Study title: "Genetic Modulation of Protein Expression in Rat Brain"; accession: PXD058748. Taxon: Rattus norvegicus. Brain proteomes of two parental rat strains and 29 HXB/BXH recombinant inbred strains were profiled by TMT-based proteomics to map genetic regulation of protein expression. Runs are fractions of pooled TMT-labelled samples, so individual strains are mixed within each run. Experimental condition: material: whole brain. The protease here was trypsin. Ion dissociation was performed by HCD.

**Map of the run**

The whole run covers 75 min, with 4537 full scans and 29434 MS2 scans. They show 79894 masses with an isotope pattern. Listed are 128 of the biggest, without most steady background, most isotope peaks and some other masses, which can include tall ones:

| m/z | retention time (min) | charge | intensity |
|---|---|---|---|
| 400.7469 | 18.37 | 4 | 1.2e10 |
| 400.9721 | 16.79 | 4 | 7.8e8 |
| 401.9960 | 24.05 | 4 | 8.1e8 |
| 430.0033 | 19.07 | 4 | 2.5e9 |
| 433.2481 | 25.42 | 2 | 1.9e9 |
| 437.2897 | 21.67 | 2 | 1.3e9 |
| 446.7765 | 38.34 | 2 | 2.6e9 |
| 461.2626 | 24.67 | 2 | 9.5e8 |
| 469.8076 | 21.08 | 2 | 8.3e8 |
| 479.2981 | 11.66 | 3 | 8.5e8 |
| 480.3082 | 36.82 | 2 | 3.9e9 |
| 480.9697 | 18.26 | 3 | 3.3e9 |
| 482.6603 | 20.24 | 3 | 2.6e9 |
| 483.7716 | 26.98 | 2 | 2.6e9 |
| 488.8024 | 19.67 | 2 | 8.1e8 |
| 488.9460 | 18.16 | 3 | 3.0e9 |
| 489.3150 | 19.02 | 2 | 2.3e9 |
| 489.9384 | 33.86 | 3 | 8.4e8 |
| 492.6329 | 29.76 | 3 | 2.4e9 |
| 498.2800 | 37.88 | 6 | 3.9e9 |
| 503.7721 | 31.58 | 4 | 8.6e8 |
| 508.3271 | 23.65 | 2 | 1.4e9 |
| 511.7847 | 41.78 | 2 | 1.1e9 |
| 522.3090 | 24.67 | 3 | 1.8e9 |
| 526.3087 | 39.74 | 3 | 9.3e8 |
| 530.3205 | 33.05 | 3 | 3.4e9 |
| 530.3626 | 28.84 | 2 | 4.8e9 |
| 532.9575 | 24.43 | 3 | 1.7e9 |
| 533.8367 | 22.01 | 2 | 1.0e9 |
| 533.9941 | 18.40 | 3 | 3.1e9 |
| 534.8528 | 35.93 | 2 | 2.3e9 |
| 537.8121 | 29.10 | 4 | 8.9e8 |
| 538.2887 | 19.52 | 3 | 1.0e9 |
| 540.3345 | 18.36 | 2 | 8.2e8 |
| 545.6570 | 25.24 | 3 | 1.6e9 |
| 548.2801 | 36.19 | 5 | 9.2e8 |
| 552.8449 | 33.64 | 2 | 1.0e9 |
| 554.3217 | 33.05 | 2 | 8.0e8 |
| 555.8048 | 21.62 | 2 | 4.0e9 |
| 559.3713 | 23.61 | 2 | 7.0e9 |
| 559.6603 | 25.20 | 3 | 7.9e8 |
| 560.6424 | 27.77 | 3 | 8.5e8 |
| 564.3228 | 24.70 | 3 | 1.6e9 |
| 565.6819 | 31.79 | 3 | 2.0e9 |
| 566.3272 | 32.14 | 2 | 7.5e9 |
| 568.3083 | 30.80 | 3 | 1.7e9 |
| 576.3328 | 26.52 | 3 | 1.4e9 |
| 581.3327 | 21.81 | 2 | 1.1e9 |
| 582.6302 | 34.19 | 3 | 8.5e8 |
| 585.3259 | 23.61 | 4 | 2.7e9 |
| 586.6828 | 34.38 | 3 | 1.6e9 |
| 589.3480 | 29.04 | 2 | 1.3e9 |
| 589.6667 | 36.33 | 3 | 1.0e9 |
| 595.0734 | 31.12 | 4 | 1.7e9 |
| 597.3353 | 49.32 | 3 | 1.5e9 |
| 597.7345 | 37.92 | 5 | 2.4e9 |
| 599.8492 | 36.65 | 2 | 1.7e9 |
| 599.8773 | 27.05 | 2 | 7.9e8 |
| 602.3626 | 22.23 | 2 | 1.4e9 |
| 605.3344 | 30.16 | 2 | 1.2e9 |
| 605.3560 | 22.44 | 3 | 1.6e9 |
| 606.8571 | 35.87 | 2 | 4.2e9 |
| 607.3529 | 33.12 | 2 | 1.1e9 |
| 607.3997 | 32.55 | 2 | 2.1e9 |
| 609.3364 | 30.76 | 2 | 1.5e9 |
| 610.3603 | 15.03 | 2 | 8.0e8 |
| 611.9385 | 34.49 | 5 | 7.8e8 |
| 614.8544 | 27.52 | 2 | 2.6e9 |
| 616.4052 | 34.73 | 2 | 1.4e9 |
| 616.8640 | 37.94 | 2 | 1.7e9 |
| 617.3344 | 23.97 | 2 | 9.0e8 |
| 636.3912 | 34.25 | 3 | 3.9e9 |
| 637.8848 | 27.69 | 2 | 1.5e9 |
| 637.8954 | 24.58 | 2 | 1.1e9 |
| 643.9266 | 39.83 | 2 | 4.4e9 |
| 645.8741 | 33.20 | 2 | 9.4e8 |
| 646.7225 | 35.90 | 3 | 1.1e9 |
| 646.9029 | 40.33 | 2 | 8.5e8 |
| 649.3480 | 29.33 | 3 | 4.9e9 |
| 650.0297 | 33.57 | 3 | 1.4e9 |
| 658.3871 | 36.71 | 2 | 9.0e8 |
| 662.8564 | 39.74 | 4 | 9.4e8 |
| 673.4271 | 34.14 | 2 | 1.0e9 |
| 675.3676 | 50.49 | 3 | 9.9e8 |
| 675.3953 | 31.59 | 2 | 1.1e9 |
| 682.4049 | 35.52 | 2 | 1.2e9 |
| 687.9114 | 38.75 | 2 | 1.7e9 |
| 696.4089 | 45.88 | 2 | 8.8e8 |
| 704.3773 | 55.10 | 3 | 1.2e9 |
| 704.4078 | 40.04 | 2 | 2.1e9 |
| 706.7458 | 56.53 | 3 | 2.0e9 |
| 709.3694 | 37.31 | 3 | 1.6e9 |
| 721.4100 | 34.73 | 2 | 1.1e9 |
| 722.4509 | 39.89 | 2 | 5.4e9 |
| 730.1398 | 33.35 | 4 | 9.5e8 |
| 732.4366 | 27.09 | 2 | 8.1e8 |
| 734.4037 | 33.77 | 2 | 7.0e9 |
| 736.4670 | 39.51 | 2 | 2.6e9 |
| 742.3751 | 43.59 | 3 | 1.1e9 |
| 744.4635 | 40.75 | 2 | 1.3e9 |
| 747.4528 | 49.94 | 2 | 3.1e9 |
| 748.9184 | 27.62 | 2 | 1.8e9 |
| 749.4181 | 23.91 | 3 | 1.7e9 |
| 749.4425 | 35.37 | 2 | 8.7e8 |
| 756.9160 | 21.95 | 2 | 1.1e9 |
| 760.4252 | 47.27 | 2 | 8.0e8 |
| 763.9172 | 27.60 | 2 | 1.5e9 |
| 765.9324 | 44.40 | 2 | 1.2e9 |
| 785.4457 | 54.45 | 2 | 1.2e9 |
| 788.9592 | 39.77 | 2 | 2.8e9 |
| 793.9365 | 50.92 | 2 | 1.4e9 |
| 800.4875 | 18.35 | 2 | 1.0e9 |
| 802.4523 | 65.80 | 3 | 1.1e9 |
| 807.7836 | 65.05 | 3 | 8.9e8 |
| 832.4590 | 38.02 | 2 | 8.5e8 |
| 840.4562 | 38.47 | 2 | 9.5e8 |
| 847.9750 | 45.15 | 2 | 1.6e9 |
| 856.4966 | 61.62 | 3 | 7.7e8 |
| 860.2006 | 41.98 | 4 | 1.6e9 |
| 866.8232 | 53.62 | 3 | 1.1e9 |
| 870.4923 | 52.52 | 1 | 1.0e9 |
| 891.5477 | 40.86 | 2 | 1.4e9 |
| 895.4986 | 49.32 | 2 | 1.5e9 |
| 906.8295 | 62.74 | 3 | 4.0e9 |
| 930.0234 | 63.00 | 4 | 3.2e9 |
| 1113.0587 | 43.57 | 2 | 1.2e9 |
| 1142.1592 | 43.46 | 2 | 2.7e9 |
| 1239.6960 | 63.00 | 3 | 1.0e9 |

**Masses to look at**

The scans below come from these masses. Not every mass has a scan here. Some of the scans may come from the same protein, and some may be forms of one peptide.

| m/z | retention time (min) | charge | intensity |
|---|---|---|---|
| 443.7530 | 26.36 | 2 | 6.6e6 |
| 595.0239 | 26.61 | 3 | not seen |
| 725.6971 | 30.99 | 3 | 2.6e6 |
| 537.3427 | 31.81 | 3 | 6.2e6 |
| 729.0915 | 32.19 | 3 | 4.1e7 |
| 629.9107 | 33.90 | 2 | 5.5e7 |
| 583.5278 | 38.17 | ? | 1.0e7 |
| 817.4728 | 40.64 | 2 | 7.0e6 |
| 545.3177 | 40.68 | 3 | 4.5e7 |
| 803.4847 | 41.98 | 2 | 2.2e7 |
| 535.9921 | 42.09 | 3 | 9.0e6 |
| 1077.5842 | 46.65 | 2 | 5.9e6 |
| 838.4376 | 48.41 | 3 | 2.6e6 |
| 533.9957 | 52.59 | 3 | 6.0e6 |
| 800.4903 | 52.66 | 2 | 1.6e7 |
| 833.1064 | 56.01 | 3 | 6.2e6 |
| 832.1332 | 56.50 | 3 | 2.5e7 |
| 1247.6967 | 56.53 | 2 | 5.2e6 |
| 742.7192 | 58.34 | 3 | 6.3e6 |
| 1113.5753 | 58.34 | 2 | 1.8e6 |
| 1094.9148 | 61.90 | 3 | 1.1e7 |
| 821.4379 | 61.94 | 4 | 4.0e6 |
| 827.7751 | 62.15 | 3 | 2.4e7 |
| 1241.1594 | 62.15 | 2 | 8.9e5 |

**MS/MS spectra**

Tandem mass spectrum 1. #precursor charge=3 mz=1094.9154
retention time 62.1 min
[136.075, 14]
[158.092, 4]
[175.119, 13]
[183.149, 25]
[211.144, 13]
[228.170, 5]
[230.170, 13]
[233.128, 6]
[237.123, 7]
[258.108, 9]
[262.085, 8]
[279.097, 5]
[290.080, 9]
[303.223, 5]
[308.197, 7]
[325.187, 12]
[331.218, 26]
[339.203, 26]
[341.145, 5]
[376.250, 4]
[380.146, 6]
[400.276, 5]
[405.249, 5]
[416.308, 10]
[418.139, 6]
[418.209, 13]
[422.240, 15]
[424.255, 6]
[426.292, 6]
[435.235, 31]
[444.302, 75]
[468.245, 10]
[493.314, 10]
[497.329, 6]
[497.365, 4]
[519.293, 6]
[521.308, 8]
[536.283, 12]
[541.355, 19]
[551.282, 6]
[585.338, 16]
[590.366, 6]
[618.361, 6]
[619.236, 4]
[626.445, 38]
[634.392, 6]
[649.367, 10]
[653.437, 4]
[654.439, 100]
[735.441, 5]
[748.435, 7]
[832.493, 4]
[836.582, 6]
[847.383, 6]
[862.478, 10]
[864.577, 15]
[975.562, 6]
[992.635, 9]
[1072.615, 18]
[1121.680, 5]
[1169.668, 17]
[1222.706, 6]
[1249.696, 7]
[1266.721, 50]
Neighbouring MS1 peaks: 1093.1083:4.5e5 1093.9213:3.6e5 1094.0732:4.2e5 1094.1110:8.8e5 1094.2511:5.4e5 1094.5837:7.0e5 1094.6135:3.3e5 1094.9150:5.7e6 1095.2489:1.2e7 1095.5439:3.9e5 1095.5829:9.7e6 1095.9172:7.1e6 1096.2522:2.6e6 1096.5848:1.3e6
Peaks accounted for:
175.119	y1
435.235	y3
536.283	y4
649.367	y5
325.187	y5 2+
748.435	y6
862.478	y7
975.562	y8
1072.615	y9
1169.668	y10
585.338	y10 2+
1266.721	y11
331.218	b1
444.302	b2
541.355	b3
654.439	b4
864.577	b6
992.635	b7
1121.680	b8
158.092	y1-NH3
418.209	y3-NH3
1249.696	y11-NH3
426.292	b2-H2O
303.223	a1
416.308	a2
626.445	a4
836.582	a6
183.149	int(LP-CO)
211.144	int(LP)
258.108	int(QE)
262.085	int(C[+57.0215]E-CO)
279.097	int(YD)
290.080	int(C[+57.0215]E)
308.197	int(PIP)
339.203	int(PLQ)
380.146	int(TYD)
405.249	int(PPPL)
418.139	int(C[+57.0215]EQ)
422.240	int(PPLN)
424.255	int(PLNV)
468.245	int(PLQE)
519.293	int(PPPLN)
521.308	int(PPLNV)
618.361	int(PPPLNV)
634.392	int(PPLNVL)
136.075	immonium Y
230.170	intact tag
Possible sequences:
1) [+229.1629]-TLPIPLQETYDVC[+57.0215]EQPPPLNVLTPYR: 99%
Source protein: Actin-binding protein WASF1 (Wasf1, Q5BJU7)

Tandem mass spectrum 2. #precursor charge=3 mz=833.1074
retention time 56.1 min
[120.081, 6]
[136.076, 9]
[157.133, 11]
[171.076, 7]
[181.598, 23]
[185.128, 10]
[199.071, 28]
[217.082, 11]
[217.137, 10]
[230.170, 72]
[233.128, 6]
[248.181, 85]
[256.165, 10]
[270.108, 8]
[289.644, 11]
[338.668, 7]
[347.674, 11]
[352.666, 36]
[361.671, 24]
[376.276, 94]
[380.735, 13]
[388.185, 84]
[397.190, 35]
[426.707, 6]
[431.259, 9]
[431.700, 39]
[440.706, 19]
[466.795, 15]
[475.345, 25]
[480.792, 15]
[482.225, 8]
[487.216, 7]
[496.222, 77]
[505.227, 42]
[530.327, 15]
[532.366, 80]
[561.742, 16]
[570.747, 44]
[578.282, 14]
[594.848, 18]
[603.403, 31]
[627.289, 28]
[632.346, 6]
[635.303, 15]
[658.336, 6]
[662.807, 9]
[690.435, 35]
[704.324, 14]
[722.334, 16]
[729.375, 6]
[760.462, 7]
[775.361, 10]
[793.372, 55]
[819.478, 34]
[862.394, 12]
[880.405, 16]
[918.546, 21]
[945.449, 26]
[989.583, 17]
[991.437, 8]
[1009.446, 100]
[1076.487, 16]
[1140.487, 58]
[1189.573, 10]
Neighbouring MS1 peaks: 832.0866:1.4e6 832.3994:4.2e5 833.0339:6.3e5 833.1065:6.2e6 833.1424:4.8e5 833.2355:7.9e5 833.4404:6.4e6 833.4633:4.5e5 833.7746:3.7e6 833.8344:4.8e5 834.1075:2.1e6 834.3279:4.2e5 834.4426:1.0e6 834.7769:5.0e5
Peaks accounted for:
376.276	y1
475.345	y2
532.366	y3
603.403	y4
690.435	y5
819.478	y6
918.546	y7
989.583	y8
578.282	b4
635.303	b5
722.334	b6
793.372	b7
880.405	b8
1009.446	b9
1140.487	b10
658.336	b6-CH4SO
704.324	b6-H2O
729.375	b7-CH4SO
775.361	b7-H2O
862.394	b8-H2O
945.449	b9-CH4SO
991.437	b9-H2O
1076.487	b10-CH4SO
1189.573	b11-CH4SO
157.133	int(LA-CO)
185.128	int(LA)
199.071	int(SE-H2O)
217.082	int(SE)
256.165	int(LAA)
230.170	intact tag
Possible sequences:
1) [+229.1629]-SGGM[+15.9949]GSASEMLAALAVESAGVK[+229.1629]: 99%
Source protein: A-kinase anchor protein 12 (Akap12, Q5QD51)

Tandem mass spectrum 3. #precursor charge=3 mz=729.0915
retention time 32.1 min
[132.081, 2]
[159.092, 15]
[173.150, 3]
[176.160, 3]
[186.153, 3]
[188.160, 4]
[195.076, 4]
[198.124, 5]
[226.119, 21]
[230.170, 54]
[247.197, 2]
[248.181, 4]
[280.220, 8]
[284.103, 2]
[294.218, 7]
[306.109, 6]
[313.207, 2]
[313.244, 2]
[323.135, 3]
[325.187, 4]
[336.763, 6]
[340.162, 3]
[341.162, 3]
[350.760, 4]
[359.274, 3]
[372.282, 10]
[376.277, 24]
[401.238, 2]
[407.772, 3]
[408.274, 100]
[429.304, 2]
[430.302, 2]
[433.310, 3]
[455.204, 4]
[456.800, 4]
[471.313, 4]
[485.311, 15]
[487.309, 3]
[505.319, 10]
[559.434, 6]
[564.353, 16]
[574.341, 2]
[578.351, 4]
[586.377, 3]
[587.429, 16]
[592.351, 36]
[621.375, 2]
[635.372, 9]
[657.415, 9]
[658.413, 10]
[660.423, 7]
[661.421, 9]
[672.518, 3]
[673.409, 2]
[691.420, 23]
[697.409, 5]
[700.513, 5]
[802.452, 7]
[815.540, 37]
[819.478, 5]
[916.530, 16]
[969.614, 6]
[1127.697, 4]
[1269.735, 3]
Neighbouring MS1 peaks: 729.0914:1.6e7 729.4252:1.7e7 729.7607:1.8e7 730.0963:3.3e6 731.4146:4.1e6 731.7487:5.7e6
Peaks accounted for:
376.277	y1
505.319	y2
592.351	y3
691.420	y4
819.478	y5
916.530	y6
587.429	b1
294.218	b1 2+
700.513	b2
350.760	b2 2+
815.540	b3
408.274	b3 2+
456.800	b4 2+
969.614	b5
485.311	b5 2+
578.351	b6 2+
1269.735	b7
635.372	b7 2+
487.309	y2-H2O
574.341	y3-H2O
673.409	y4-H2O
802.452	y5-NH3
401.238	y5-H2O 2+
559.434	a1
672.518	a2
198.124	int(PQ-CO)
226.119	int(PQ)
325.187	int(PQV)
340.162	int(NPQ)
341.162	int(PGW)
455.204	int(PGWN)
159.092	immonium W
230.170	intact tag
Possible sequences:
1) [+229.1629]-K[+229.1629]LDPGWNPQVSEK[+229.1629]: 99%
Source protein: Acyl-CoA-binding domain-containing protein 6 (Acbd6, Q5RJK8)

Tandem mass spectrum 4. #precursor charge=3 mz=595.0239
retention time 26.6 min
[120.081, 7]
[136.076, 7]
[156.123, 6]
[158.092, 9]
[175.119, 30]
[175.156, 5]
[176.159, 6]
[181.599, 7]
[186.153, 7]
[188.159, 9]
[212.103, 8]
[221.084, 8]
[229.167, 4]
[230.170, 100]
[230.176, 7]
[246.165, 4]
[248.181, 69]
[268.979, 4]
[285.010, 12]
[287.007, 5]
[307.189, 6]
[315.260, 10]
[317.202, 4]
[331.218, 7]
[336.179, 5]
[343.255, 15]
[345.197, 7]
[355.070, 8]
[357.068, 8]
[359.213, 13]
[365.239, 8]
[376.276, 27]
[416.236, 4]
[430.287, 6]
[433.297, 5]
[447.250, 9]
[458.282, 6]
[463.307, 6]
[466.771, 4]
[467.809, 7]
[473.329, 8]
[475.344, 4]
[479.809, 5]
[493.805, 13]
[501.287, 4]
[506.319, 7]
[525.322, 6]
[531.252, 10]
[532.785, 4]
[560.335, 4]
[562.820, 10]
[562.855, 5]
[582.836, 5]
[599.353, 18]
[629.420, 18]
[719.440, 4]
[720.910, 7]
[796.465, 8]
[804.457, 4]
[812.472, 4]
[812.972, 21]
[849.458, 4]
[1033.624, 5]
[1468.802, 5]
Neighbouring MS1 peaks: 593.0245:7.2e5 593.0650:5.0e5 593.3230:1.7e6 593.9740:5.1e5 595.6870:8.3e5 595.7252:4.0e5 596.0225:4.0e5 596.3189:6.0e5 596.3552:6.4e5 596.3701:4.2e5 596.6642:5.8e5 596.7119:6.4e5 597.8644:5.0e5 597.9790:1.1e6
Peaks accounted for:
376.276	y1
467.809	y4 2+
525.322	y5 2+
582.836	y6 2+
720.910	y8 2+
343.255	b1
506.319	b2
849.458	b5
315.260	a1
136.076	immonium Y
230.170	intact tag
Possible sequences:
1) [+229.1629]-IYIDDSNK[+229.1629]K[+229.1629]: 90%
Source protein: Phosphatidylinositol 5-phosphate 4-kinase type-2 alpha (Pip4k2a, Q9R0I8)

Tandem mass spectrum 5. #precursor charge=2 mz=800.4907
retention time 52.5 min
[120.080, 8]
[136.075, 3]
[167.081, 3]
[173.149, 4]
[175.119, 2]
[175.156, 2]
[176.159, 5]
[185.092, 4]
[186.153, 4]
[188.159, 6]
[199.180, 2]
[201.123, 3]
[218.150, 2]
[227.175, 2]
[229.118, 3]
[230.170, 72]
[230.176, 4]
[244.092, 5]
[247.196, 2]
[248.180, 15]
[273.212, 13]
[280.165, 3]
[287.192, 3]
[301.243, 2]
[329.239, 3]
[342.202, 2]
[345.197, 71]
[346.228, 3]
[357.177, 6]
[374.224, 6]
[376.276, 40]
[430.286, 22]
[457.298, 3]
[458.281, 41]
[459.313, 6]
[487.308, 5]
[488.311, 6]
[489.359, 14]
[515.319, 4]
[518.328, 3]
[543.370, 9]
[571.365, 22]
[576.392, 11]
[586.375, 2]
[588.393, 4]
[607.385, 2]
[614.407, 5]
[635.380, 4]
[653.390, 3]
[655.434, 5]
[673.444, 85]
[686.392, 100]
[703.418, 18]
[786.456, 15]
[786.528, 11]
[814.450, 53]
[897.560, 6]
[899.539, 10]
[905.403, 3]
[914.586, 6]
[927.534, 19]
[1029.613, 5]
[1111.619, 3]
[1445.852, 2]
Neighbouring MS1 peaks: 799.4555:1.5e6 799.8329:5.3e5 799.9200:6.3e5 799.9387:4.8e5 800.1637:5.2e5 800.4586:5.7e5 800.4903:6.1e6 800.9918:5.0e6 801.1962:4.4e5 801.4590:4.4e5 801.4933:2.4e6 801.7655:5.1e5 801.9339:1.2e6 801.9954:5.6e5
Peaks accounted for:
376.276	y1
489.359	y2
576.392	y3
673.444	y4
786.528	y5
914.586	y6
1029.613	y7
345.197	b1
458.281	b2
571.365	b3
686.392	b4
814.450	b5
927.534	b6
1111.619	b8
655.434	y4-H2O
897.560	y6-NH3
430.286	a2
543.370	a3
786.456	a5
899.539	a6
167.081	int(PS-H2O)
185.092	int(PS)
199.180	int(LL-CO)
201.123	int(SL)
227.175	int(LL)
229.118	int(LD)
244.092	int(DQ)
342.202	int(LLD)
357.177	int(LDQ)
230.170	intact tag
Possible sequences:
1) [+229.1629]-DLLDQLPSLK[+229.1629]: 99%
Source protein: Trophoblast glycoprotein (Tpbg, Q5PQV5)

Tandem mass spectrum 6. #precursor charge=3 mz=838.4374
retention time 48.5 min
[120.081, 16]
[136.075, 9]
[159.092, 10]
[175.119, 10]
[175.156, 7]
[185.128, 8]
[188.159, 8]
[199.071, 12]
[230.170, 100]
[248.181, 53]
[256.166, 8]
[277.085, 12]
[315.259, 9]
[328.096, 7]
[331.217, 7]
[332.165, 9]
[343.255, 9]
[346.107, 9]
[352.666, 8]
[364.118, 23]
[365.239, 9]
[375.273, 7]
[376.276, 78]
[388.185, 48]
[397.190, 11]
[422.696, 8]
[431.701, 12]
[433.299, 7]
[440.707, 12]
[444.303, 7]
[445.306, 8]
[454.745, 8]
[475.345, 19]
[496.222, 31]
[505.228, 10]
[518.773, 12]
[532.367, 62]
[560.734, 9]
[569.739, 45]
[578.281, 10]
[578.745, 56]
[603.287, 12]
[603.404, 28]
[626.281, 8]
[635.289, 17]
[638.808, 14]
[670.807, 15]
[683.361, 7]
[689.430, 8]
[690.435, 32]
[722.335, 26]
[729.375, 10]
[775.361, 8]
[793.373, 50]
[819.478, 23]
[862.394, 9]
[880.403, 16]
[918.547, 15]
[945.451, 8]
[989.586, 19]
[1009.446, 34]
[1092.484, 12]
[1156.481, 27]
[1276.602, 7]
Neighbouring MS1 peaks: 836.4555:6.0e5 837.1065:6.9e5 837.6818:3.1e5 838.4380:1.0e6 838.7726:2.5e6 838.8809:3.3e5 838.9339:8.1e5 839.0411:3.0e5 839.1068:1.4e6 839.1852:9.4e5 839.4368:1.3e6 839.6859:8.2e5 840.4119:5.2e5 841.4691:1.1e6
Against scan 2, this peptide measures about 15.99 Da heavier. Shared peaks include that scan's y1, y2, y3, y4, y5, y6, y7 and y8. Moved by the same mass: scan 2's b10 to 1156.481.
Peaks accounted for:
376.276	y1
475.345	y2
532.367	y3
603.404	y4
690.435	y5
819.478	y6
918.547	y7
989.586	y8
578.281	b4
722.335	b6
793.373	b7
880.403	b8
1009.446	b9
1156.481	b10
729.375	b7-CH4SO
775.361	b7-H2O
862.394	b8-H2O
945.451	b9-CH4SO
1092.484	b10-CH4SO
1276.602	b12-CH4SO
256.166	int(LAA)
332.165	int(M[+15.9949]LA)
346.107	int(SEM[+15.9949]-H2O)
364.118	int(SEM[+15.9949])
230.170	intact tag
Possible sequences:
1) [+229.1629]-SGGM[+15.9949]GSASEM[+15.9949]LAALAVESAGVK[+229.1629]: 99%
Source protein: A-kinase anchor protein 12 (Akap12, Q5QD51)

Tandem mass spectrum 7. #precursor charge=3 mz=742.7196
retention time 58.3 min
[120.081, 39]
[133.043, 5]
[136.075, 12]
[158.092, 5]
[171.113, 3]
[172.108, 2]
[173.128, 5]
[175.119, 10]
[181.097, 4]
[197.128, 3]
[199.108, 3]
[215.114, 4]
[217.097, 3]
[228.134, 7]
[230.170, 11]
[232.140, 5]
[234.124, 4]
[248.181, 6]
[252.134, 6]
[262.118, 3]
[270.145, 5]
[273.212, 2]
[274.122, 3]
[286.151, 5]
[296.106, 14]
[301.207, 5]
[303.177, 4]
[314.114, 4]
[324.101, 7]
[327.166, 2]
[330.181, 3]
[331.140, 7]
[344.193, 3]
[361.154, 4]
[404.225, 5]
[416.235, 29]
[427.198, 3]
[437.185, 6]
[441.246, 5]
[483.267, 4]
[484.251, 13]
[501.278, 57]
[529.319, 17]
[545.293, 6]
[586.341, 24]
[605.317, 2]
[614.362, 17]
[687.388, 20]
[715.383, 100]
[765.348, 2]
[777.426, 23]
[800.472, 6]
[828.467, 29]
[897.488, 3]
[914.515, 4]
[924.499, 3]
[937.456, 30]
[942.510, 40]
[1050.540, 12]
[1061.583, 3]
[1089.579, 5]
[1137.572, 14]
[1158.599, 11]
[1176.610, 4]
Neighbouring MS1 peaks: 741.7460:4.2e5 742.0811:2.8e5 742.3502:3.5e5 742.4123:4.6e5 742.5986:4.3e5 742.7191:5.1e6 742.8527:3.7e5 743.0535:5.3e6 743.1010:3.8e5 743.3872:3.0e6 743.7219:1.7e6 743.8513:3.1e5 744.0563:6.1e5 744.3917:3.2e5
Peaks accounted for:
175.119	y1
232.140	y2
303.177	y3
404.225	y4
501.278	y5
614.362	y6
777.426	y7
937.456	y8
1050.540	y9
1137.572	y10
301.207	b1
416.235	b2
529.319	b3
586.341	b4
715.383	b5
828.467	b6
942.510	b7
1089.579	b8
1176.610	b9
158.092	y1-NH3
215.114	y2-NH3
286.151	y3-NH3
483.267	y5-H2O
484.251	y5-NH3
924.499	b7-H2O
1158.599	b9-H2O
273.212	a1
687.388	a5
800.472	a6
914.515	a7
1061.583	a8
171.113	int(LG)
181.097	int(PT-H2O)
199.108	int(PT)
228.134	int(LN)
234.124	int(NF-CO)
252.134	int(PTA-H2O)
262.118	int(NF)
270.145	int(PTA)
274.122	int(LC[+57.0215])
296.106	int(C[+57.0215]Y-CO)
324.101	int(C[+57.0215]Y)
327.166	int(PTAG)
361.154	int(SLC[+57.0215])
437.185	int(LC[+57.0215]Y)
120.081	immonium F
133.043	immonium C(cam)
136.075	immonium Y
230.170	intact tag
Possible sequences:
1) [+229.1629]-ADLGELNFSLC[+57.0215]YLPTAGR: 99%
Source protein: Synaptotagmin III, isoform CRA_a (Syt3, A6JAN7)

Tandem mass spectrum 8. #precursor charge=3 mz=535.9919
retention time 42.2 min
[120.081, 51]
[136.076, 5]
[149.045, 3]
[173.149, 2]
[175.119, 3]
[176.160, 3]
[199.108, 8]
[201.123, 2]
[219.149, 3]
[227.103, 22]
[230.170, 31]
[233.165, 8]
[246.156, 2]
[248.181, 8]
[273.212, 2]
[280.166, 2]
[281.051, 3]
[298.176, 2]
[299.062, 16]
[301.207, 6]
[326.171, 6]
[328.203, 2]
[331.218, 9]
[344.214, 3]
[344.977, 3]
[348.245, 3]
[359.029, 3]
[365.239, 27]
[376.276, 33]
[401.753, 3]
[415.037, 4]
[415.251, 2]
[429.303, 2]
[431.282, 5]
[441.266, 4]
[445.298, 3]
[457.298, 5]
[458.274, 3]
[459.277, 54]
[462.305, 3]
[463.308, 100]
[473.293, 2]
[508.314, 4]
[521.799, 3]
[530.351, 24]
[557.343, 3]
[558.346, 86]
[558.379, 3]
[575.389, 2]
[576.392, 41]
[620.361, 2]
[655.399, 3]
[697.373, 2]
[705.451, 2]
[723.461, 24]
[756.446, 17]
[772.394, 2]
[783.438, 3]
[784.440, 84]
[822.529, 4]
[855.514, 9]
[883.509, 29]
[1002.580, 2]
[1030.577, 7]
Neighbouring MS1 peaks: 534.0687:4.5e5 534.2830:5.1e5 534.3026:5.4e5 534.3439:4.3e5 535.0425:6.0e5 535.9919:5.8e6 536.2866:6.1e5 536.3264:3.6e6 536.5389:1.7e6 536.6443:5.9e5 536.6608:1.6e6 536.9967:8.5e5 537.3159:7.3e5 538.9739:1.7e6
Peaks accounted for:
376.276	y1
463.308	y2
576.392	y3
723.461	y4
822.529	y5
331.218	b1
459.277	b2
558.346	b3
655.399	b4
784.440	b5
883.509	b6
1030.577	b7
445.298	y2-H2O
558.379	y3-H2O
705.451	y4-H2O
441.266	b2-H2O
431.282	a2
530.351	a3
756.446	a5
855.514	a6
1002.580	a7
199.108	int(PE-CO)
201.123	int(LS)
227.103	int(PE)
326.171	int(VPE)
120.081	immonium F
230.170	intact tag
Possible sequences:
1) [+229.1629]-TQVPEVFLSK[+229.1629]: 99%
Source protein: Vitamin D-binding protein (Gc, A0A8I5ZW66)

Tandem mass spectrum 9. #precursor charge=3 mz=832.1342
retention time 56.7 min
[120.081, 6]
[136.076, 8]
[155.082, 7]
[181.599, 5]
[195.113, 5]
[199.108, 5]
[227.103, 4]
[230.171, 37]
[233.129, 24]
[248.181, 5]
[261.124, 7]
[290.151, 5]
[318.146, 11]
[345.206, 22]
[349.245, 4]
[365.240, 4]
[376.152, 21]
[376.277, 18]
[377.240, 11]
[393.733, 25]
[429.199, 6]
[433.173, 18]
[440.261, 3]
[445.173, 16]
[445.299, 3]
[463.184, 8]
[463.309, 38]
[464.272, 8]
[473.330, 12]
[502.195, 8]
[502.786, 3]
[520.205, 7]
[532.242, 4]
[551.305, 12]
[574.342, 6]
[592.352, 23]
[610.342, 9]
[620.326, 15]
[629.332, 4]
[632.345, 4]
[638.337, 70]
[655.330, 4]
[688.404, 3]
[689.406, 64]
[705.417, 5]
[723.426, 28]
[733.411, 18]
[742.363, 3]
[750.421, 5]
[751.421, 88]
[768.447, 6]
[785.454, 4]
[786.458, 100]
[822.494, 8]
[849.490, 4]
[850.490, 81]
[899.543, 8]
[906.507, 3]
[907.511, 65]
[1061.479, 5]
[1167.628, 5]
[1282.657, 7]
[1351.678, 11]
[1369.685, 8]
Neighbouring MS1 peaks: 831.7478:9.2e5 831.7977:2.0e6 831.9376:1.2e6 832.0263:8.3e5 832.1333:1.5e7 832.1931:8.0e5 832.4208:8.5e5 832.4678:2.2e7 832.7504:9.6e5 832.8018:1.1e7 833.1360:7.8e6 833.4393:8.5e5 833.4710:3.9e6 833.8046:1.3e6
Peaks accounted for:
376.277	y1
463.309	y2
592.352	y3
689.406	y4
345.206	y4 2+
786.458	y5
393.733	y5 2+
899.543	y6
377.240	b1
464.272	b2
551.305	b3
638.337	b4
751.421	b5
850.490	b6
907.511	b7
1167.628	b9
1282.657	b10
1369.685	b11
445.299	y2-H2O
574.342	y3-H2O
768.447	y5-H2O
620.326	b4-H2O
733.411	b5-H2O
1351.678	b11-H2O
349.245	a1
610.342	a4
723.426	a5
822.494	a6
155.082	int(GP)
195.113	int(PP)
199.108	int(PE-CO)
227.103	int(PE)
233.129	int(PY-CO)
261.124	int(PY)
318.146	int(GPY)
376.152	int(PYD)
433.173	int(GPYD)
463.184	int(PYDS)
120.081	immonium F
136.076	immonium Y
230.171	intact tag
Possible sequences:
1) [+229.1629]-FSSSIVGPYDSIILPPESK[+229.1629]: 99%
Source protein: Oxaloacetate tautomerase Fahd2a, mitochondrial (Fahd2a, B2RYW9)

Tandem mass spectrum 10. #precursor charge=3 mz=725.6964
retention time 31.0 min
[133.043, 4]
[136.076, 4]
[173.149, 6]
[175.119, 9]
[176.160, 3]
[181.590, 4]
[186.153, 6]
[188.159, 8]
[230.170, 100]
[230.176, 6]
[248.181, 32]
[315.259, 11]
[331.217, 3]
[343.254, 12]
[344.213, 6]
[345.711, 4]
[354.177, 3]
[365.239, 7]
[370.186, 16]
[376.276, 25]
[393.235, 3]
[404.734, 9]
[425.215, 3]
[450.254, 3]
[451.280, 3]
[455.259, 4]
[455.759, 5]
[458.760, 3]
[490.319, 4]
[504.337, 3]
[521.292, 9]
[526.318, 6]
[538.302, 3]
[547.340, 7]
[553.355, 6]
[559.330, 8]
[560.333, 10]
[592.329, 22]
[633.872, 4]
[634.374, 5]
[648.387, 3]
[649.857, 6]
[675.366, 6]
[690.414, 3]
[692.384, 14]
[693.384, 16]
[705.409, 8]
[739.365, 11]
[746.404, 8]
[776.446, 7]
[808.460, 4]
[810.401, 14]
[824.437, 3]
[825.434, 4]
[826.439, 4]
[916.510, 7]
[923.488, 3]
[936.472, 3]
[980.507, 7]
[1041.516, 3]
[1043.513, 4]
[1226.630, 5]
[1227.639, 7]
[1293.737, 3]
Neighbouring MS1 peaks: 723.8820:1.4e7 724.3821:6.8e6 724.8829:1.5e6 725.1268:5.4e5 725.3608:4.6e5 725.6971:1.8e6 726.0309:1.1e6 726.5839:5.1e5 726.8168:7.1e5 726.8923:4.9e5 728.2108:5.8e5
Peaks accounted for:
376.276	y1
490.319	y2
547.340	y3
648.387	y4
705.409	y5
776.446	y6
936.472	y7
393.235	b1
450.254	b2
521.292	b3
592.329	b4
739.365	b5
810.401	b6
923.488	b7
980.507	b8
675.366	b5-CH4SO
746.404	b6-CH4SO
916.510	b8-CH4SO
365.239	a1
133.043	immonium C(cam)
136.076	immonium Y
230.170	intact tag
Possible sequences:
1) [+229.1629]-YGAAM[+15.9949]ALGVC[+57.0215]C[+57.0215]AGTGNK[+229.1629]: 99%
Source protein: 26S proteasome non-ATPase regulatory subunit 1 (Psmd1, O88761)

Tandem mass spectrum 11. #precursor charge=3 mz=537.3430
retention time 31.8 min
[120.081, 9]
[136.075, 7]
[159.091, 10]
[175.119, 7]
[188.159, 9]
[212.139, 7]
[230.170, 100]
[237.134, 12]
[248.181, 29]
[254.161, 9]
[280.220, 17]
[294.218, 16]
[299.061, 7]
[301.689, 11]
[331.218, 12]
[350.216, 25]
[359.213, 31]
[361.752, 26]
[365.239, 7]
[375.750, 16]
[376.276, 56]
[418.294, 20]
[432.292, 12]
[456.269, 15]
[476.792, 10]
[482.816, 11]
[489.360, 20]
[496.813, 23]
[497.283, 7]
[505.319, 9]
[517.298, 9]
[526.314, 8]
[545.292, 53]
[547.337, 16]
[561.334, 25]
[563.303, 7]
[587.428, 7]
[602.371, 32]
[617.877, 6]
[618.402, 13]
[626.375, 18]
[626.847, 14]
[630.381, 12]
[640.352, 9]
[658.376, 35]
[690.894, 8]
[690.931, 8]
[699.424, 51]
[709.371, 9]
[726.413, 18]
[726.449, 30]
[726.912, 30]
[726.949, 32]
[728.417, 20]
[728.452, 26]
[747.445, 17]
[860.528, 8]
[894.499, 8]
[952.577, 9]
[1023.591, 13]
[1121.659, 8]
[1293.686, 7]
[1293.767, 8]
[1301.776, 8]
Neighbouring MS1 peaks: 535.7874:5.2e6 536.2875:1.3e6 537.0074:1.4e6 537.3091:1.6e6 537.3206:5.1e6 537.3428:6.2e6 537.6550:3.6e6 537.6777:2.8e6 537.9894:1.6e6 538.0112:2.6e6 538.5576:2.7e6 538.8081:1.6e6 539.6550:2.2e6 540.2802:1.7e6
Peaks accounted for:
376.276	y1
489.360	y2
618.402	y3
747.445	y4
860.528	y5
1023.591	y6
587.428	b1
294.218	b1 2+
375.750	b2 2+
432.292	b3 2+
496.813	b4 2+
1121.659	b5
561.334	b5 2+
617.877	b6 2+
136.075	immonium Y
230.170	intact tag
Possible sequences:
1) [+229.1629]-K[+229.1629]YLEELK[+229.1629]: 99%
Source protein: Coiled-coil domain containing 92 (Ccdc92, A0ABK0LGU1)
Probably co-isolated: [+229.1629]-EWIPRPPEK[+229.1629], charge 3, m/z 537.32; its peaks: y2 505.319, b2 545.292, y3 602.371, b3 658.376, y4 699.424, y6 952.577

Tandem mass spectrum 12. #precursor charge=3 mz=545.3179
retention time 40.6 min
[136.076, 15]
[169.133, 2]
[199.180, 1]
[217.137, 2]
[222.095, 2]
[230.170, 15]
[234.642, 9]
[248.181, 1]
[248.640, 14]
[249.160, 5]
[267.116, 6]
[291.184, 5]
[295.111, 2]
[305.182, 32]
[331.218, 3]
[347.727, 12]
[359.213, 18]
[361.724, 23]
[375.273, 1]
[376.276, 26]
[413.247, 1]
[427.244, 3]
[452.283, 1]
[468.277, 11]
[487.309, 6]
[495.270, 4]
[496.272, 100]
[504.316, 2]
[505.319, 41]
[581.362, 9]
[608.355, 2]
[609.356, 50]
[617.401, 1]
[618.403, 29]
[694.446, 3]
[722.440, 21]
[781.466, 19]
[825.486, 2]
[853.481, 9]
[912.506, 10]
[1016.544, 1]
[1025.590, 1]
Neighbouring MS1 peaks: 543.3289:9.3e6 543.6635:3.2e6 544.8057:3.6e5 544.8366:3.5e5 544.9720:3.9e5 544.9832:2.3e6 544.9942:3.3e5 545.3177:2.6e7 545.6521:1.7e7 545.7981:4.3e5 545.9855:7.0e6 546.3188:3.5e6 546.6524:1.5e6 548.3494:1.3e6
Peaks accounted for:
376.276	y1
505.319	y2
618.403	y3
781.466	y4
912.506	y5
1025.590	y6
359.213	b1
496.272	b2
248.640	b2 2+
609.356	b3
305.182	b3 2+
722.440	b4
361.724	b4 2+
853.481	b5
427.244	b5 2+
1016.544	b6
487.309	y2-H2O
331.218	a1
468.277	a2
581.362	a3
694.446	a4
825.486	a5
267.116	int(MY-CO)
295.111	int(MY)
136.076	immonium Y
230.170	intact tag
Possible sequences:
1) [+229.1629]-EHLLMYLEK[+229.1629]: 99%
Source protein: Tropomodulin-2 (Tmod2, P70566)

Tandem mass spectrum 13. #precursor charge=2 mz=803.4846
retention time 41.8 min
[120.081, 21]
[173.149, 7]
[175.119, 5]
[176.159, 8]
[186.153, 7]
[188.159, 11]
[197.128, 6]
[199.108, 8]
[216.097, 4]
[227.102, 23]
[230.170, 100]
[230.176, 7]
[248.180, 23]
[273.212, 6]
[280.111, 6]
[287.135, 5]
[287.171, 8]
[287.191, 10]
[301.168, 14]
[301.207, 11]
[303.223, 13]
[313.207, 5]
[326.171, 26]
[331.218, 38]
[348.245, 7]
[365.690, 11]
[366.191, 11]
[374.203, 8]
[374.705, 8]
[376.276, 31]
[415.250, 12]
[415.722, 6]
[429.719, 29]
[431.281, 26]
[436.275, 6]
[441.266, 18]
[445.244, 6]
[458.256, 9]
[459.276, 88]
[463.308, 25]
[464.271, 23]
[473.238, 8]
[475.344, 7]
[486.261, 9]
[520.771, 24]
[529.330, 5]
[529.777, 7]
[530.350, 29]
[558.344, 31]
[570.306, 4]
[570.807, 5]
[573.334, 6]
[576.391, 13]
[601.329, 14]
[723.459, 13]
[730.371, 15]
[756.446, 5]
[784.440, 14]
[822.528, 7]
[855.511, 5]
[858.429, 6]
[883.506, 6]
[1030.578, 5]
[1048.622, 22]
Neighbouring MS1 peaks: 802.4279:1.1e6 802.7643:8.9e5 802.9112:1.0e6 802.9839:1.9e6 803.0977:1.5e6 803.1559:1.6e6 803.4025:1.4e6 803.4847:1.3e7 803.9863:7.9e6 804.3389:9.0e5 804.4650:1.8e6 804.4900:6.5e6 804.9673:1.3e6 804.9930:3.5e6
The same neutral mass as scan 8, in a different charge state and at about the same time. The peaks in common include scan 8's b5, b6, b7, y1, y2, y3, y4 and y5.
Peaks accounted for:
376.276	y1
463.308	y2
576.391	y3
723.459	y4
822.528	y5
1048.622	y7
331.218	b1
459.276	b2
558.344	b3
784.440	b5
883.506	b6
1030.578	b7
441.266	b2-H2O
303.223	a1
431.281	a2
530.350	a3
756.446	a5
855.511	a6
197.128	int(VP)
199.108	int(PE-CO)
227.102	int(PE)
326.171	int(VPE)
473.238	int(PEVF)
120.081	immonium F
230.170	intact tag
Possible sequences:
1) [+229.1629]-TQVPEVFLSK[+229.1629]: 99%
Source protein: Vitamin D-binding protein (Gc, A0A8I5ZW66)

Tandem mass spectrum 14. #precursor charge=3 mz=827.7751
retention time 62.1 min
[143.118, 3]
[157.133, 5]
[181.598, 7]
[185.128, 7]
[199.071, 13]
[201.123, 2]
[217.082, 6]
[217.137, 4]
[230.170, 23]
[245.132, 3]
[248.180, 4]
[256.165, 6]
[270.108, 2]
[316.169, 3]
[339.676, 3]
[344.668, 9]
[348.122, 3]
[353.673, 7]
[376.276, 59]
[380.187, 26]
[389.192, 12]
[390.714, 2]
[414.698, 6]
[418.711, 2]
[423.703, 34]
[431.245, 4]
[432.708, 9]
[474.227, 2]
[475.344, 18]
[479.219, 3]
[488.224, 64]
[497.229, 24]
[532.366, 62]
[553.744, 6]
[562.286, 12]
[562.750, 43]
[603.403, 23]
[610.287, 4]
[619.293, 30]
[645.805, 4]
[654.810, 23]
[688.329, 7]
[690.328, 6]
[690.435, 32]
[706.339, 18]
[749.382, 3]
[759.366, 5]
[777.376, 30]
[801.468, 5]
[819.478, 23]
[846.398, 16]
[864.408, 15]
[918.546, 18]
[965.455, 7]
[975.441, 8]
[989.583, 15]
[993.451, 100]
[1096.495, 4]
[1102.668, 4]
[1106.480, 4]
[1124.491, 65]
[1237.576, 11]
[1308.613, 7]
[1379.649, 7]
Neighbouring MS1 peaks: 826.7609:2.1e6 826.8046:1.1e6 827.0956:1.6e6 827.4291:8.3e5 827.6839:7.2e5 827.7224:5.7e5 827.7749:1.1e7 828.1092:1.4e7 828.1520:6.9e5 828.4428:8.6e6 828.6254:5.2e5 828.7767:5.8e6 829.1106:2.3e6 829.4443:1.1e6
Relative to scan 2, the neutral mass is about 16.00 Da lighter. Recurring here: scan 2's y1, y2, y3, y4, y5, y6, y7 and y8. Shifted by that mass: that scan's b4 to 562.286, b6 to 706.339, b7 to 777.376, b8 to 864.408, b9 to 993.451.
Peaks accounted for:
376.276	y1
475.344	y2
532.366	y3
603.403	y4
690.435	y5
819.478	y6
918.546	y7
989.583	y8
1102.668	y9
431.245	b3
562.286	b4
706.339	b6
777.376	b7
864.408	b8
993.451	b9
1124.491	b10
1237.576	b11
1308.613	b12
1379.649	b13
801.468	y6-H2O
688.329	b6-H2O
759.366	b7-H2O
846.398	b8-H2O
975.441	b9-H2O
1106.480	b10-H2O
749.382	a7
965.455	a9
1096.495	a10
157.133	int(LA-CO)
185.128	int(LA)
199.071	int(SE-H2O)
217.082	int(SE)
217.137	int(ML-CO)
245.132	int(ML)
256.165	int(LAA)
316.169	int(MLA)
348.122	int(SEM)
230.170	intact tag
Possible sequences:
1) [+229.1629]-SGGMGSASEMLAALAVESAGVK[+229.1629]: 99%
Source protein: A-kinase anchor protein 12 (Akap12, Q5QD51)

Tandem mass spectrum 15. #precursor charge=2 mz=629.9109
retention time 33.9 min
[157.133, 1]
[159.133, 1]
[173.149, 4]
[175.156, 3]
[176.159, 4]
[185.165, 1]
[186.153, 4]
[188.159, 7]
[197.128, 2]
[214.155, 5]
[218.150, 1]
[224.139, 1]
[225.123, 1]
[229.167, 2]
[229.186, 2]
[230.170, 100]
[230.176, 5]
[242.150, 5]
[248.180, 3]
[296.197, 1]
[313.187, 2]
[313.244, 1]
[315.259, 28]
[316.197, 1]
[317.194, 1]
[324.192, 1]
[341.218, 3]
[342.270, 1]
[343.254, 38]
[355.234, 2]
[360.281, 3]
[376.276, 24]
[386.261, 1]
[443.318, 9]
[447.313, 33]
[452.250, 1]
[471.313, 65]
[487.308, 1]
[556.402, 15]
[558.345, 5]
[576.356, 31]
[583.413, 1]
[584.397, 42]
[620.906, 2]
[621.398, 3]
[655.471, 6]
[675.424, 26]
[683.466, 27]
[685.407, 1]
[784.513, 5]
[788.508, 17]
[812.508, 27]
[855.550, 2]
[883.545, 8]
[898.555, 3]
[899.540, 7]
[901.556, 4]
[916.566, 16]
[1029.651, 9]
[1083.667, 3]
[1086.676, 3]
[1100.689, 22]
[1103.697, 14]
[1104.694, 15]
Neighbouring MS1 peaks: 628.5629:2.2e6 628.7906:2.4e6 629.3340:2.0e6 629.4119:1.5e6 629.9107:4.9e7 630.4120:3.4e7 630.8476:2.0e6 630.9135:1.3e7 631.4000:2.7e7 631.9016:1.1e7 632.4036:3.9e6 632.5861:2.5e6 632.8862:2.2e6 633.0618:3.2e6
Peaks accounted for:
376.276	y1
447.313	y2
576.356	y3
675.424	y4
788.508	y5
916.566	y6
343.254	b1
471.313	b2
584.397	b3
683.466	b4
812.508	b5
883.545	b6
558.345	y3-H2O
898.555	y6-H2O
899.540	y6-NH3
315.259	a1
443.318	a2
556.402	a3
655.471	a4
784.513	a5
855.550	a6
620.906	parent-H2O 2+
621.398	parent-NH3 2+
214.155	int(QL-CO)
242.150	int(QL)
341.218	int(QLV)
230.170	intact tag
Possible sequences:
1) [+229.1629]-LQLVEAK[+229.1629]: 99%
Source protein: RAB GTPase activating protein 1-like (Rabgap1l, A0A8I6AXS5)

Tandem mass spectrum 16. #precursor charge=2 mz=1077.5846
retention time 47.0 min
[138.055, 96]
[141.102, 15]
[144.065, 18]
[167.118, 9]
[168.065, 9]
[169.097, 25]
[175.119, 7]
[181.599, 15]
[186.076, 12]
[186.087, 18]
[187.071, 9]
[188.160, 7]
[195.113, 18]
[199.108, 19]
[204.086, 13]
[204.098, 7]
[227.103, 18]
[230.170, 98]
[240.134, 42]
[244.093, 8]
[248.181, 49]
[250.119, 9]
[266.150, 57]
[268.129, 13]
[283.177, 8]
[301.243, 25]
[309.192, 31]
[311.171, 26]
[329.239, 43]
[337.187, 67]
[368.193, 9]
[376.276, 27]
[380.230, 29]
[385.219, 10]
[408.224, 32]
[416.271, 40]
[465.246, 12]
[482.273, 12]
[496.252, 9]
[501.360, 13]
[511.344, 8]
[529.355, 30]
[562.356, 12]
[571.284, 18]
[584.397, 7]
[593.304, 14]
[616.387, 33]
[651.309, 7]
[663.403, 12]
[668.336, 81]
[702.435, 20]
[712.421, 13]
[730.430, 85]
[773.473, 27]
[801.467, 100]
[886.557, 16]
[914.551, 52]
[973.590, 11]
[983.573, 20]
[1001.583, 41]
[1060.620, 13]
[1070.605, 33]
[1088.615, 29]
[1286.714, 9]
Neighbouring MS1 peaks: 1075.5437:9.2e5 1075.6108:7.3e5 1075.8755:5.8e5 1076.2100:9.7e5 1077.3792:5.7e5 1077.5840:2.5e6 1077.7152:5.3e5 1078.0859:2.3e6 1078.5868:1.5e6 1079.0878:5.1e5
Peaks accounted for:
204.098	y2
571.284	y7
668.336	y8
329.239	b1
416.271	b2
529.355	b3
616.387	b4
730.430	b5
801.467	b6
914.551	b7
1001.583	b8
1088.615	b9
1286.714	b11
186.087	y2-H2O
187.071	y2-NH3
244.093	y3-NH3
651.309	y8-NH3
511.344	b3-H2O
712.421	b5-H2O
983.573	b8-H2O
1070.605	b9-H2O
301.243	a1
501.360	a3
702.435	a5
773.473	a6
886.557	a7
973.590	a8
1060.620	a9
141.102	int(PA-CO)
167.118	int(PP-CO)
169.097	int(PA)
195.113	int(PP)
199.108	int(PT)
240.134	int(PAA)
266.150	int(PPA)
311.171	int(PAAA)
337.187	int(PPAA)
368.193	int(PAAAG)
408.224	int(PPAAA)
465.246	int(PPAAAG)
496.252	int(PAAAGQ)
230.170	intact tag
Possible sequences:
1) [+229.1629]-VSLSNALSSPTSLPPAAAGQG: 99%
Source protein: Isoform WA of Plasma membrane calcium-transporting ATPase 2 (Atp2b2, P11506-2) (or a close relative)

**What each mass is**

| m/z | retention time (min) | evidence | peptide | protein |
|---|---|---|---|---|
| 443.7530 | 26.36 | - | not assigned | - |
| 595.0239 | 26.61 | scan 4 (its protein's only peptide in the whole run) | [+229.1629]-IYIDDSNK[+229.1629]K[+229.1629] | Pip4k2a (rests on one peptide) |
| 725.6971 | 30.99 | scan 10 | [+229.1629]-YGAAM[+15.9949]ALGVC[+57.0215]C[+57.0215]AGTGNK[+229.1629] | Psmd1 |
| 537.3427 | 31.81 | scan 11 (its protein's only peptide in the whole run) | [+229.1629]-K[+229.1629]YLEELK[+229.1629] | Ccdc92 (rests on one peptide) |
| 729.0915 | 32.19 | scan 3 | [+229.1629]-K[+229.1629]LDPGWNPQVSEK[+229.1629] | Acbd6 |
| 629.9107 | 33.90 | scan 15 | [+229.1629]-LQLVEAK[+229.1629] | Rabgap1l |
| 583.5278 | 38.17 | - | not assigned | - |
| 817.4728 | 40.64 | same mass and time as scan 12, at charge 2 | [+229.1629]-EHLLMYLEK[+229.1629] | Tmod2 |
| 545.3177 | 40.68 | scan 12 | [+229.1629]-EHLLMYLEK[+229.1629] | Tmod2 |
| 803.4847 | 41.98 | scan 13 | [+229.1629]-TQVPEVFLSK[+229.1629] | Vitamin D-binding protein (A0A8I5ZW66) |
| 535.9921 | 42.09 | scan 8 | [+229.1629]-TQVPEVFLSK[+229.1629] | Vitamin D-binding protein (A0A8I5ZW66) |
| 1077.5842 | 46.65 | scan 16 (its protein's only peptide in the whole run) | [+229.1629]-VSLSNALSSPTSLPPAAAGQG | Atp2b2 (or a close relative) (rests on one peptide) |
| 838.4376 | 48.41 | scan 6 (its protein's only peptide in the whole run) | [+229.1629]-SGGM[+15.9949]GSASEM[+15.9949]LAALAVESAGVK[+229.1629] | Akap12 (rests on one peptide) |
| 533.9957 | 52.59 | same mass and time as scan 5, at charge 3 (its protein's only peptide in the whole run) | [+229.1629]-DLLDQLPSLK[+229.1629] | Tpbg (rests on one peptide) |
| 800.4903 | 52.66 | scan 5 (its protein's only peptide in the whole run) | [+229.1629]-DLLDQLPSLK[+229.1629] | Tpbg (rests on one peptide) |
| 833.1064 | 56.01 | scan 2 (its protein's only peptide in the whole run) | [+229.1629]-SGGM[+15.9949]GSASEMLAALAVESAGVK[+229.1629] | Akap12 (rests on one peptide) |
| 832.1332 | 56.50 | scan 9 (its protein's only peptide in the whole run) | [+229.1629]-FSSSIVGPYDSIILPPESK[+229.1629] | Fahd2a (rests on one peptide) |
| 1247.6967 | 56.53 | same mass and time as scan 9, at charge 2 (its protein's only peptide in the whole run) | [+229.1629]-FSSSIVGPYDSIILPPESK[+229.1629] | Fahd2a (rests on one peptide) |
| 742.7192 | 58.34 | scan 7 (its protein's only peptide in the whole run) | [+229.1629]-ADLGELNFSLC[+57.0215]YLPTAGR | Syt3 (rests on one peptide) |
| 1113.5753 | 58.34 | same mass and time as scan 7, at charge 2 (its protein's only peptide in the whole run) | [+229.1629]-ADLGELNFSLC[+57.0215]YLPTAGR | Syt3 (rests on one peptide) |
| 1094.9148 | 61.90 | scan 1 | [+229.1629]-TLPIPLQETYDVC[+57.0215]EQPPPLNVLTPYR | Wasf1 |
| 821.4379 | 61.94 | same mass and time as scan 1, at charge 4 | [+229.1629]-TLPIPLQETYDVC[+57.0215]EQPPPLNVLTPYR | Wasf1 |
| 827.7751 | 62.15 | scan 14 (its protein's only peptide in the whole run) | [+229.1629]-SGGMGSASEMLAALAVESAGVK[+229.1629] | Akap12 (rests on one peptide) |
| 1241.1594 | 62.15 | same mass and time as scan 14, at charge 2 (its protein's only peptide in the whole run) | [+229.1629]-SGGMGSASEMLAALAVESAGVK[+229.1629] | Akap12 (rests on one peptide) |